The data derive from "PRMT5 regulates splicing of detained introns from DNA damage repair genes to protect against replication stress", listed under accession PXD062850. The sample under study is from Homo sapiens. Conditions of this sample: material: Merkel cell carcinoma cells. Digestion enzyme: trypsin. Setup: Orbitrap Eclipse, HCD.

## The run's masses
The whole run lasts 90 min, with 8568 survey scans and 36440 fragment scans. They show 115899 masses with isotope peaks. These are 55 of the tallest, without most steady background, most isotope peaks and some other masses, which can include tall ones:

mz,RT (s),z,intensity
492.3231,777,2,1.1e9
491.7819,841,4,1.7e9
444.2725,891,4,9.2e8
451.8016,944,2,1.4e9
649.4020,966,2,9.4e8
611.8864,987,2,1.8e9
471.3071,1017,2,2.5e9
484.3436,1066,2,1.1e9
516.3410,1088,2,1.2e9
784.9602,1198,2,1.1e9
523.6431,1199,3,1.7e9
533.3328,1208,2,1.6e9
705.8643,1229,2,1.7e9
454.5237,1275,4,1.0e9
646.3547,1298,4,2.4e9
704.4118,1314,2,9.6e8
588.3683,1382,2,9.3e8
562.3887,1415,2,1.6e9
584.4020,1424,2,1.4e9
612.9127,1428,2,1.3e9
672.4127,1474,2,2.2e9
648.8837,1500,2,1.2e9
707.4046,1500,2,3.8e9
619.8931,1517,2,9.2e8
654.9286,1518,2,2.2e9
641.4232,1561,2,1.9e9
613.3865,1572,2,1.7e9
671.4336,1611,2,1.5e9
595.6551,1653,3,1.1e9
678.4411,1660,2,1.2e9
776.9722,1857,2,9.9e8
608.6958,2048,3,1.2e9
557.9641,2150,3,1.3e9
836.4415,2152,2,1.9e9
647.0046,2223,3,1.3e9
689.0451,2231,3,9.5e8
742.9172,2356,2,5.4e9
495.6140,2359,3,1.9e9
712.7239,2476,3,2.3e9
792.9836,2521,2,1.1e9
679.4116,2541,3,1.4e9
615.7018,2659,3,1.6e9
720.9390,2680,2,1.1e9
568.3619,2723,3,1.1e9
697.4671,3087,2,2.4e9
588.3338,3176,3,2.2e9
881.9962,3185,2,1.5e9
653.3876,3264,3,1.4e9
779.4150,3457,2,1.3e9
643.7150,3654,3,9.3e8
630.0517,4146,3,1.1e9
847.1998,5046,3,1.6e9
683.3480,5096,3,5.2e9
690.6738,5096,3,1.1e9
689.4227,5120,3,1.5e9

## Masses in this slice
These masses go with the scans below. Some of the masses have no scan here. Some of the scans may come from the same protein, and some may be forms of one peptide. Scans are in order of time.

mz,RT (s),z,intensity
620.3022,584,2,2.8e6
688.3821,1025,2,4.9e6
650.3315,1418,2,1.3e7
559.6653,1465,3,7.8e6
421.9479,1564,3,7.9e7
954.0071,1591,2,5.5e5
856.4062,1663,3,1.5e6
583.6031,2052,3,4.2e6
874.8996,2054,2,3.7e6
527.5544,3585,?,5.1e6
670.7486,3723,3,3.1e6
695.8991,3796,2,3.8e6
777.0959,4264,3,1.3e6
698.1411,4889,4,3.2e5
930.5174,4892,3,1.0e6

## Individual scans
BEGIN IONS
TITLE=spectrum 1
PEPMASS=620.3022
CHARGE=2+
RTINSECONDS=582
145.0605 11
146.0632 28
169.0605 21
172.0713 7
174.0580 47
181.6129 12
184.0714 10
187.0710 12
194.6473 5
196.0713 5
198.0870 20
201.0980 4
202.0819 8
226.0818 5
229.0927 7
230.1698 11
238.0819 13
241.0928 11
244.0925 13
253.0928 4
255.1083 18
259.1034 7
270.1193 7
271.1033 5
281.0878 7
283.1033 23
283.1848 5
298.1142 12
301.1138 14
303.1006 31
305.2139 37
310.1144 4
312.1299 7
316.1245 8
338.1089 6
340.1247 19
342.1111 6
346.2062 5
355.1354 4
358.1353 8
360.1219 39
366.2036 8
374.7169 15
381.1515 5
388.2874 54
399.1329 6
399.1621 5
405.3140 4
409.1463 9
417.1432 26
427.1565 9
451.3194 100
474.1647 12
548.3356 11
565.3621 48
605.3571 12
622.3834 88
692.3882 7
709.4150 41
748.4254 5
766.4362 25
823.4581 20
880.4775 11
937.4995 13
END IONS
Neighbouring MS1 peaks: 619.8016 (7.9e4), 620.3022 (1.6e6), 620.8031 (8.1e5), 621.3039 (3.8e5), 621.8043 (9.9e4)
Peptide: (ac)-MEGGGGSGNK(tmtpro)
Conf.: 99%
Peak labels: 145.0605 [int. GS]; 146.0632 [a1]; 169.0605 [int. EG-H2O]; 172.0713 [int. GN]; 174.0580 [b1]; 184.0714 [int. GGS-H2O]; 187.0710 [int. EG]; 202.0819 [int. GGS]; 226.0818 [int. EGG-H2O]; 229.0927 [int. GGGG]; 241.0928 [int. SGN-H2O]; 244.0925 [int. EGG]; 259.1034 [int. SGN]; 301.1138 [int. EGGG]; 303.1006 [b2]; 305.2139 [cleaved tag]; 316.1245 [int. GSGN]; 342.1111 [b3-H2O]; 360.1219 [b3]; 374.7169 [y5-H2O(2+)]; 399.1329 [b4-H2O]; 417.1432 [b4]; 451.3194 [y1]; 474.1647 [b5]; 548.3356 [y2-NH3]; 565.3621 [y2]; 605.3571 [y3-NH3]; 622.3834 [y3]; 692.3882 [y4-NH3]; 709.4150 [y4]; 748.4254 [y5-H2O]; 766.4362 [y5]; 823.4581 [y6]; 880.4775 [y7]; 937.4995 [y8]

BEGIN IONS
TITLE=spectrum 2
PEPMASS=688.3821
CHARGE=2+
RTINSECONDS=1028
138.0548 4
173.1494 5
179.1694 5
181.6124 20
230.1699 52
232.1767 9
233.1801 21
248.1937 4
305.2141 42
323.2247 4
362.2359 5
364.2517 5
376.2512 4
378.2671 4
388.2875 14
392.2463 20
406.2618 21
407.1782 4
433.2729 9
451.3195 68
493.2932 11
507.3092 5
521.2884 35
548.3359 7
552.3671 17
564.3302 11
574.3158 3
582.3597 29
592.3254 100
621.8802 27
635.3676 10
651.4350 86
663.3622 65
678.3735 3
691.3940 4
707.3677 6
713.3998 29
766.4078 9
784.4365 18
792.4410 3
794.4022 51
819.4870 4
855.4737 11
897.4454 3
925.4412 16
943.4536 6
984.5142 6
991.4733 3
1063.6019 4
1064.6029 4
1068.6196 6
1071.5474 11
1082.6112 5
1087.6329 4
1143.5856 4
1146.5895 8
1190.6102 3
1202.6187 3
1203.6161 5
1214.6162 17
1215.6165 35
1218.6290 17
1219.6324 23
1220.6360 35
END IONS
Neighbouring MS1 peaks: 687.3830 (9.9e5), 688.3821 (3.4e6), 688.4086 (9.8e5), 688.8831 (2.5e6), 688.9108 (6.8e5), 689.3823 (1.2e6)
Peptide: (tmtpro)-SEAAMMK(tmtpro)
Conf.: 99%
Peak labels: 305.2141 [cleaved tag]; 364.2517 [a1]; 392.2463 [b1]; 451.3195 [y1]; 493.2932 [a2]; 521.2884 [b2]; 564.3302 [a3]; 574.3158 [b3-H2O]; 582.3597 [y2]; 592.3254 [b3]; 635.3676 [a4]; 663.3622 [b4]; 713.3998 [y3]; 766.4078 [a5]; 784.4365 [y4]; 794.4022 [b5]; 855.4737 [y5]; 897.4454 [a6]; 925.4412 [b6]; 984.5142 [y6]

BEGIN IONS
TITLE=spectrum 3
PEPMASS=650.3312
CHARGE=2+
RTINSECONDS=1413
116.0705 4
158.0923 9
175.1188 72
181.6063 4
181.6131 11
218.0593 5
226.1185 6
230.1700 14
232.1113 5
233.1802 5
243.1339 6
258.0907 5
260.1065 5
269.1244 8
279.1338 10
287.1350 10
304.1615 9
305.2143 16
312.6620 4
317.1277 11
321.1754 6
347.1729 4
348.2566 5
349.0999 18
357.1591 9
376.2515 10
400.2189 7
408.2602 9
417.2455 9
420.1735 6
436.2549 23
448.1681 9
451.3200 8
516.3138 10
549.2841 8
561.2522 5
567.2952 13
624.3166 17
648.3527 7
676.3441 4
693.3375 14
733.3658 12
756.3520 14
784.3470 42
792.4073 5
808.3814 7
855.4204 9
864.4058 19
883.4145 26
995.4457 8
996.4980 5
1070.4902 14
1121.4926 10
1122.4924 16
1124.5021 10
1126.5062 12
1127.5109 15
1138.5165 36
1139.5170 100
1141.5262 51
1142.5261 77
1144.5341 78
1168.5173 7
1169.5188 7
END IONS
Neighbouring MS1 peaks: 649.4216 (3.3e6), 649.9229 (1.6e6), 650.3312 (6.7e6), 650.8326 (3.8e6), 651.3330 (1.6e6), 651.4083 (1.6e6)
Peptide: (tmtpro)-MMGC(cam)VIER
Conf.: 99%
Peak labels: 158.0923 [y1-NH3]; 175.1188 [y1]; 287.1350 [y2-NH3]; 304.1615 [y2]; 305.2143 [cleaved tag]; 317.1277 [int. GC(cam)V]; 349.0999 [int. MGC(cam)]; 400.2189 [y3-NH3]; 408.2602 [a1]; 417.2455 [y3]; 436.2549 [b1]; 448.1681 [int. MGC(cam)V]; 516.3138 [y4]; 549.2841 [b2-H2O]; 567.2952 [b2]; 624.3166 [b3]; 676.3441 [y5]; 733.3658 [y6]; 756.3520 [a4]; 784.3470 [b4]; 855.4204 [a5]; 864.4058 [y7]; 883.4145 [b5]; 996.4980 [b6]

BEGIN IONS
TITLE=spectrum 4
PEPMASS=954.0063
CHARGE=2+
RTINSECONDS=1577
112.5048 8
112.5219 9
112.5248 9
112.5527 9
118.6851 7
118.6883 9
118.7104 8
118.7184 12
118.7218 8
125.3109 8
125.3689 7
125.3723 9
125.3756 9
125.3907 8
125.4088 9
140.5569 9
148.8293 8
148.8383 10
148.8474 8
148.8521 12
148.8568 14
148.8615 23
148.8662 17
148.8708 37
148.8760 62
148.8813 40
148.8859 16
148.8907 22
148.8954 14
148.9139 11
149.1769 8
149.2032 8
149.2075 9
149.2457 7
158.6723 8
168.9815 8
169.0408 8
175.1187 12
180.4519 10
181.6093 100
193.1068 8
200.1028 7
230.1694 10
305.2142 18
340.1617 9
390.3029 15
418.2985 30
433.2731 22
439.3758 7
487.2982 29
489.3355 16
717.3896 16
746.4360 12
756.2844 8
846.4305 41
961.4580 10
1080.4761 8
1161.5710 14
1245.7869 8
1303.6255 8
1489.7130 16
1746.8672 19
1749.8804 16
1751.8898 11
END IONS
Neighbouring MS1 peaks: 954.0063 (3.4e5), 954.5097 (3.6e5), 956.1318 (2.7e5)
Peptide: (tmtpro)-IAQETVDETEIAQR
Conf.: 99%
Peak labels: 175.1187 [y1]; 305.2142 [cleaved tag]; 390.3029 [a1]; 418.2985 [b1]; 487.2982 [y4]; 489.3355 [b2]; 717.3896 [y6]; 746.4360 [b4]; 846.4305 [y7]; 961.4580 [y8]; 1161.5710 [y10]; 1489.7130 [y13]

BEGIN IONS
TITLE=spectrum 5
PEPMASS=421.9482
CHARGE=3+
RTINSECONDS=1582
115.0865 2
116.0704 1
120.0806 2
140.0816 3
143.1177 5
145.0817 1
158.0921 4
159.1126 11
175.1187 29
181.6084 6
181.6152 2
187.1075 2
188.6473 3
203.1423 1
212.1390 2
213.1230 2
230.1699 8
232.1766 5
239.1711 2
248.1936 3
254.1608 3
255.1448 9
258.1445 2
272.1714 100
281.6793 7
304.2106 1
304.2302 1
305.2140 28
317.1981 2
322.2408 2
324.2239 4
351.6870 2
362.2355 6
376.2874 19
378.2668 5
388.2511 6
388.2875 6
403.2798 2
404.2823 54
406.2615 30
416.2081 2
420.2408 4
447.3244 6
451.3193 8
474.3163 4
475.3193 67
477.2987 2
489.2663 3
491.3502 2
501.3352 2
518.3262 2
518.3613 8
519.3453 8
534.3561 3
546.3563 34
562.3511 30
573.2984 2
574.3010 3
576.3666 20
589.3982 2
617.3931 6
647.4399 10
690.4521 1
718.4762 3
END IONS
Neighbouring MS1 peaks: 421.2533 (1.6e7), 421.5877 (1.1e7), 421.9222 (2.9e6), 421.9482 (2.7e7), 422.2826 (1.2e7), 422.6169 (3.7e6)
Peptide: (tmtpro)-LAGAVPK(tmtpro)
Conf.: 30%
Peak labels: 305.2140 [cleaved tag]; 324.2239 [y3(2+)]; 388.2511 [y5(2+)]; 451.3193 [y1]; 518.3613 [a3]; 546.3563 [b3]; 589.3982 [a4]; 617.3931 [b4]; 647.4399 [y3]; 718.4762 [y4]

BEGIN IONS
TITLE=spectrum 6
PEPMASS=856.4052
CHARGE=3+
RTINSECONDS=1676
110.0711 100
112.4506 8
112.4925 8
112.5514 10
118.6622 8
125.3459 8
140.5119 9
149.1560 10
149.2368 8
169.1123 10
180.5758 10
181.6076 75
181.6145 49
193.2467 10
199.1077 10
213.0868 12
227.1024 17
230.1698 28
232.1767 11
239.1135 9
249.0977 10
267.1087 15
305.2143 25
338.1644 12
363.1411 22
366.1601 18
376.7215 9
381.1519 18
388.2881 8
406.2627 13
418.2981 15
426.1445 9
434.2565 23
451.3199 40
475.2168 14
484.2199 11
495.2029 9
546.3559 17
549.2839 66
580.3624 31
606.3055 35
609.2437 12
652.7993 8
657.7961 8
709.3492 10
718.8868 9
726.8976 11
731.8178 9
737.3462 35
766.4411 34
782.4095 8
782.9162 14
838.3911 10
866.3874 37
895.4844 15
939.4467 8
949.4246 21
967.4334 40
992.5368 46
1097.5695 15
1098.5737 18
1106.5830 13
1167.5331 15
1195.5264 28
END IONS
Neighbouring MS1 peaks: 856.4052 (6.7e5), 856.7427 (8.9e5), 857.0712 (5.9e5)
Peptide: (tmtpro)-EN(deam)GMETPMHENPEWEK(tmtpro)
Conf.: 99%
Peak labels: 110.0711 [Imm-H]; 199.1077 [int. TP]; 227.1024 [int. PE]; 239.1135 [int. HE-CO]; 249.0977 [int. HE-H2O]; 267.1087 [int. HE]; 305.2143 [cleaved tag]; 363.1411 [int. HEN-H2O]; 366.1601 [int. PMH]; 381.1519 [int. HEN]; 406.2627 [a1]; 434.2565 [b1]; 451.3199 [y1]; 495.2029 [int. PMHE]; 549.2839 [b2]; 580.3624 [y2]; 606.3055 [b3]; 609.2437 [int. PMHEN]; 657.7961 [b9-H2O(2+)]; 709.3492 [a4]; 737.3462 [b4]; 766.4411 [y3]; 838.3911 [a5]; 866.3874 [b5]; 895.4844 [y4]; 939.4467 [a6]; 949.4246 [b6-H2O]; 967.4334 [b6]; 992.5368 [y5]; 1106.5830 [y6]; 1167.5331 [a8]; 1195.5264 [b8]

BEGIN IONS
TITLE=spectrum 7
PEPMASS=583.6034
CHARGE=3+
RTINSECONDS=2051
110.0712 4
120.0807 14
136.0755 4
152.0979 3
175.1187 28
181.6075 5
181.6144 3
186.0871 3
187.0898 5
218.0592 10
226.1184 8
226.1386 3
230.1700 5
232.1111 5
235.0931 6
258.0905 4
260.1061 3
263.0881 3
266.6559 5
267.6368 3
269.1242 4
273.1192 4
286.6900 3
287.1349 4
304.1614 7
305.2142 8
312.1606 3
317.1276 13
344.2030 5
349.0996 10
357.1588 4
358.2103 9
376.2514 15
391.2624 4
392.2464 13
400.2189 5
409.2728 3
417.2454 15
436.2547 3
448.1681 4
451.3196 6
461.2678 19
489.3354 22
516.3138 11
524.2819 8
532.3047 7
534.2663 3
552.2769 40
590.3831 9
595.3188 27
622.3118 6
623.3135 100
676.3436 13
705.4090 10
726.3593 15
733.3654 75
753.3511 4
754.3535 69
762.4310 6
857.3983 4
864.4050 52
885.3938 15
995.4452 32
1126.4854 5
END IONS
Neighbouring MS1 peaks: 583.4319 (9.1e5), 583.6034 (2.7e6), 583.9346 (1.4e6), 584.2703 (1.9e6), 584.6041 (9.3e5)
Against scan 3, this peptide measures about 449.14 Da heavier. Shared peaks include that scan's y1, y2, y3, y4, y5, y6 and y7. Moved by the same mass: that scan's b1 to 885.3938 (b5 here).
Peptide: (tmtpro)-SC(cam)AMMMGC(cam)VIER
Conf.: 99%
Peak labels: 175.1187 [y1]; 218.0592 [int. GC(cam)]; 232.1111 [int. C(cam)V-CO]; 235.0931 [int. MM-CO]; 260.1061 [int. C(cam)V]; 263.0881 [int. MM]; 287.1349 [y2-NH3]; 304.1614 [y2]; 305.2142 [cleaved tag]; 317.1276 [int. GC(cam)V]; 349.0996 [int. MGC(cam)]; 392.2464 [b1]; 400.2189 [y3-NH3]; 417.2454 [y3]; 448.1681 [int. MGC(cam)V]; 516.3138 [y4]; 524.2819 [a2]; 534.2663 [b2-H2O]; 552.2769 [b2]; 595.3188 [a3]; 623.3135 [b3]; 676.3436 [y5]; 726.3593 [a4]; 733.3654 [y6]; 754.3535 [b4]; 857.3983 [a5]; 864.4050 [y7]; 885.3938 [b5]; 995.4452 [y8]; 1126.4854 [y9]

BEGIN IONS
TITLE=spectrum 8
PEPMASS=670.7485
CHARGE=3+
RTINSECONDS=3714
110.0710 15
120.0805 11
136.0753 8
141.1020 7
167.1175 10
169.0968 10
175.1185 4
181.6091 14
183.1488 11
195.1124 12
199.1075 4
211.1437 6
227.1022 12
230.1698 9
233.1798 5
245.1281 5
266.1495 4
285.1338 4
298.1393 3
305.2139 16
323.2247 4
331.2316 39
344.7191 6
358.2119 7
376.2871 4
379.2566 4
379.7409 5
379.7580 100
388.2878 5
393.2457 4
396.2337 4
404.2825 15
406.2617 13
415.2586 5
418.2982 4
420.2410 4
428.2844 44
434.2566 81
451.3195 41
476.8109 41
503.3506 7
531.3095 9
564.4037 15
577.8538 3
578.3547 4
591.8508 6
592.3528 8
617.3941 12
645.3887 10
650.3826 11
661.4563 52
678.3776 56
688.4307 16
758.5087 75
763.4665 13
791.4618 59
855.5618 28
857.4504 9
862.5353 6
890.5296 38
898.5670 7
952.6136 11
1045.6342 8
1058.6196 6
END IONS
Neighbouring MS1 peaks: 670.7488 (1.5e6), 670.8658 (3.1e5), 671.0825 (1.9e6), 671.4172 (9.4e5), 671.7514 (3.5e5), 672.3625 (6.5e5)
Peptide: (tmtpro)-EPFLVPAPPPPLK(tmtpro)
Conf.: 99%
Peak labels: 120.0805 [Imm-F]; 141.1020 [int. PA-CO]; 167.1175 [int. PP-CO]; 169.0968 [int. PA]; 183.1488 [int. PL-CO]; 195.1124 [int. PP]; 211.1437 [int. PL]; 245.1281 [int. PF]; 266.1495 [int. PAP]; 305.2139 [cleaved tag]; 331.2316 [y3(2+)]; 358.2119 [int. PFL]; 379.7580 [y4(2+)]; 406.2617 [a1]; 428.2844 [y5(2+)]; 434.2566 [b1]; 451.3195 [y1]; 476.8109 [y6(2+)]; 531.3095 [b2]; 564.4037 [y2]; 650.3826 [a3]; 661.4563 [y3]; 678.3776 [b3]; 758.5087 [y4]; 763.4665 [a4]; 791.4618 [b4]; 855.5618 [y5]; 862.5353 [a5]; 890.5296 [b5]; 952.6136 [y6]; 1058.6196 [b7]

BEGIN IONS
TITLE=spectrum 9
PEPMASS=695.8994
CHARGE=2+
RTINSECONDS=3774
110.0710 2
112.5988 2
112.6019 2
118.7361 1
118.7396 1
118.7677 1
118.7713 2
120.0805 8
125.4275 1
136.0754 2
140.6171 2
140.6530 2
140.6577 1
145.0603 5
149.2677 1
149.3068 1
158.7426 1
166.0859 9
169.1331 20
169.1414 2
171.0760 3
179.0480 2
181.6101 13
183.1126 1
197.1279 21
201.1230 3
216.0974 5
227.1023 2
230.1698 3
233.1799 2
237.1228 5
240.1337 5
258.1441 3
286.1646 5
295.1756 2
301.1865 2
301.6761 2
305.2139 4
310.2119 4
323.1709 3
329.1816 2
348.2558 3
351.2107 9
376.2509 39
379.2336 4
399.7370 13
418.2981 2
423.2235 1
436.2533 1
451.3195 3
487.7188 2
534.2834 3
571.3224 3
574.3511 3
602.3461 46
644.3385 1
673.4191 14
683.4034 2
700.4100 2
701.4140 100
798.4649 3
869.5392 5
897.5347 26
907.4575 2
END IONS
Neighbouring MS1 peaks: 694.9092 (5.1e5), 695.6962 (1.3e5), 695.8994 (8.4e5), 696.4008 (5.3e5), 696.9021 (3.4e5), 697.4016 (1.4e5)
Peptide: (tmtpro)-APEVPVISGAF
Conf.: 99%
Peak labels: 120.0805 [Imm-F]; 145.0603 [int. SG]; 166.0859 [y1]; 169.1331 [int. VP-CO]; 183.1126 [int. IS-H2O]; 197.1279 [int. VP]; 201.1230 [int. IS]; 216.0974 [int. SGA]; 227.1023 [int. PE]; 237.1228 [y2]; 240.1337 [int. ISG-H2O]; 258.1441 [int. ISG]; 305.2139 [cleaved tag]; 310.2119 [int. PVI]; 329.1816 [int. ISGA]; 348.2558 [a1]; 376.2509 [b1]; 423.2235 [int. PEVP]; 574.3511 [a3]; 602.3461 [b3]; 673.4191 [a4]; 683.4034 [b4-H2O]; 701.4140 [b4]; 798.4649 [b5]; 869.5392 [a6]; 897.5347 [b6]

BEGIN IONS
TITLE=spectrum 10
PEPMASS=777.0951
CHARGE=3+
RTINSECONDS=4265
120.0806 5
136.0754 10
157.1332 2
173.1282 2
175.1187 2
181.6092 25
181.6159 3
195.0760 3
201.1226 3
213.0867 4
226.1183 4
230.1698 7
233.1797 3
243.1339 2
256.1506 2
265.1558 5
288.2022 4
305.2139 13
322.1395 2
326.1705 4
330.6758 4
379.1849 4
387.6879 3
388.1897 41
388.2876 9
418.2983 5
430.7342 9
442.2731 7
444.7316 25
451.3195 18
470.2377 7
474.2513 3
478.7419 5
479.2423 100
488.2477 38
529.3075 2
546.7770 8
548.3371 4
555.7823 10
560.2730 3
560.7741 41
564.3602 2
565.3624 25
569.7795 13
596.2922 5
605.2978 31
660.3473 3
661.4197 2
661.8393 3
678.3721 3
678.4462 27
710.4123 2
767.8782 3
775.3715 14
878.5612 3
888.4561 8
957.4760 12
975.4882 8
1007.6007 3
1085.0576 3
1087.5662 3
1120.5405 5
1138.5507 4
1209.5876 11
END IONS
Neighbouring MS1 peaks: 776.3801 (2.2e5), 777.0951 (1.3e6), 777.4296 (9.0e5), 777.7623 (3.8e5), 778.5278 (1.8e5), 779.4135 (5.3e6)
Peptide: (tmtpro)-HSMDLSYALETVLNK(tmtpro)
Conf.: 99%
Peak labels: 136.0754 [Imm-Y]; 173.1282 [int. LS-CO]; 201.1226 [int. LS]; 243.1339 [int. LE]; 256.1506 [b2-H2O(2+)]; 265.1558 [b2(2+)]; 305.2139 [cleaved tag]; 322.1395 [int. SYA]; 330.6758 [b3(2+)]; 379.1849 [b4-H2O(2+)]; 388.1897 [b4(2+)]; 442.2731 [b1]; 444.7316 [b5(2+)]; 451.3195 [y1]; 479.2423 [b6-H2O(2+)]; 488.2477 [b6(2+)]; 529.3075 [b2]; 548.3371 [y2-NH3]; 560.7741 [b7-H2O(2+)]; 565.3624 [y2]; 569.7795 [b7(2+)]; 596.2922 [b8-H2O(2+)]; 605.2978 [b8(2+)]; 660.3473 [b3]; 661.4197 [y3-NH3]; 661.8393 [b9(2+)]; 678.4462 [y3]; 767.8782 [b11-H2O(2+)]; 775.3715 [b4]; 878.5612 [y5]; 888.4561 [b5]; 957.4760 [b6-H2O]; 975.4882 [b6]; 1007.6007 [y6]; 1120.5405 [b7-H2O]; 1138.5507 [b7]; 1209.5876 [b8]

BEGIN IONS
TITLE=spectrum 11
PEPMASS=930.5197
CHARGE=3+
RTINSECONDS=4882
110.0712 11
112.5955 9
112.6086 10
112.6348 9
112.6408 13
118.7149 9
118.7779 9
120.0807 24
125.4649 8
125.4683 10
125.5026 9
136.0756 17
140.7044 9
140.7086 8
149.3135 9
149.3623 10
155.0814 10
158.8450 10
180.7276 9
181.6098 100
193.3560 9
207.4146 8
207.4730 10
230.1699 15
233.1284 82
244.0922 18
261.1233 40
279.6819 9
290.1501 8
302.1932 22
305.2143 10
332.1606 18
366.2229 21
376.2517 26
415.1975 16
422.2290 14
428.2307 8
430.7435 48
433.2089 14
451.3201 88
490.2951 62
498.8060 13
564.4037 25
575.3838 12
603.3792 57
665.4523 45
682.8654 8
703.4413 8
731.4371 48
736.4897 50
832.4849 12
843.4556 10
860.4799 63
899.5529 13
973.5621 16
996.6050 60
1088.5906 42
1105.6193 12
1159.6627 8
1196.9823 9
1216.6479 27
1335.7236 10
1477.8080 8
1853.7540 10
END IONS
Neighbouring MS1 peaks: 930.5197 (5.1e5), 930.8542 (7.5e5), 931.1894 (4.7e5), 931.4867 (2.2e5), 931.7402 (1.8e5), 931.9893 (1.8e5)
Peptide: (tmtpro)-ANLQELDQFLGPYPYATLK(tmtpro)
Conf.: 99%
Peak labels: 120.0807 [Imm-F]; 136.0756 [Imm-Y]; 155.0814 [int. GP]; 233.1284 [int. PY-CO]; 244.0922 [int. DQ]; 261.1233 [int. PY]; 305.2143 [cleaved tag]; 332.1606 [int. PYA]; 376.2517 [b1]; 415.1975 [int. GPYP]; 433.2089 [int. PYAT]; 451.3201 [y1]; 490.2951 [b2]; 498.8060 [y6(2+)]; 564.4037 [y2]; 575.3838 [a3]; 603.3792 [b3]; 665.4523 [y3]; 703.4413 [a4]; 731.4371 [b4]; 736.4897 [y4]; 832.4849 [a5]; 843.4556 [b5-NH3]; 860.4799 [b5]; 899.5529 [y5]; 973.5621 [b6]; 996.6050 [y6]; 1088.5906 [b7]; 1159.6627 [y7]; 1216.6479 [b8]

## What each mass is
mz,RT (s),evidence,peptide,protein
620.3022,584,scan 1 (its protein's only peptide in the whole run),(ac)-MEGGGGSGNK(tmtpro),TIMM23 (rests on one peptide)
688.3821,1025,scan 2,(tmtpro)-SEAAMMK(tmtpro),AAR2
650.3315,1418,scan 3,(tmtpro)-MMGC(cam)VIER,MRPL39
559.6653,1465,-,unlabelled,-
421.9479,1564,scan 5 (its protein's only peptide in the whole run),(tmtpro)-LAGAVPK(tmtpro) (only a guess),"MYO15B, if the peptide is right (rests on one peptide)"
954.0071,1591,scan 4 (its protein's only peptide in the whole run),(tmtpro)-IAQETVDETEIAQR,BEND5 (rests on one peptide)
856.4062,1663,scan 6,(tmtpro)-EN(deam)GMETPMHENPEWEK(tmtpro),LENG8
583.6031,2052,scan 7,(tmtpro)-SC(cam)AMMMGC(cam)VIER,MRPL39
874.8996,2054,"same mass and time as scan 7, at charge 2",(tmtpro)-SC(cam)AMMMGC(cam)VIER,MRPL39
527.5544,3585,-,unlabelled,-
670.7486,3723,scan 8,(tmtpro)-EPFLVPAPPPPLK(tmtpro),MEPCE
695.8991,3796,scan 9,(tmtpro)-APEVPVISGAF,MRPL39
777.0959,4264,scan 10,(tmtpro)-HSMDLSYALETVLNK(tmtpro),AAR2
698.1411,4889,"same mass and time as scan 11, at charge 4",(tmtpro)-ANLQELDQFLGPYPYATLK(tmtpro),AAR2
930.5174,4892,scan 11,(tmtpro)-ANLQELDQFLGPYPYATLK(tmtpro),AAR2

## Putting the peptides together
- Scans 2, 10 and 11: 3 peptides of Protein AAR2 homolog (AAR2, Q9Y312). These scans cover residues 113-131, 228-242 and 284-290 of its 384 residues.
- Scans 3, 7 and 9: 3 peptides of Large ribosomal subunit protein mL39 (MRPL39, Q9NYK5). These scans cover residues 145-156 and 169-179 of its 338 residues.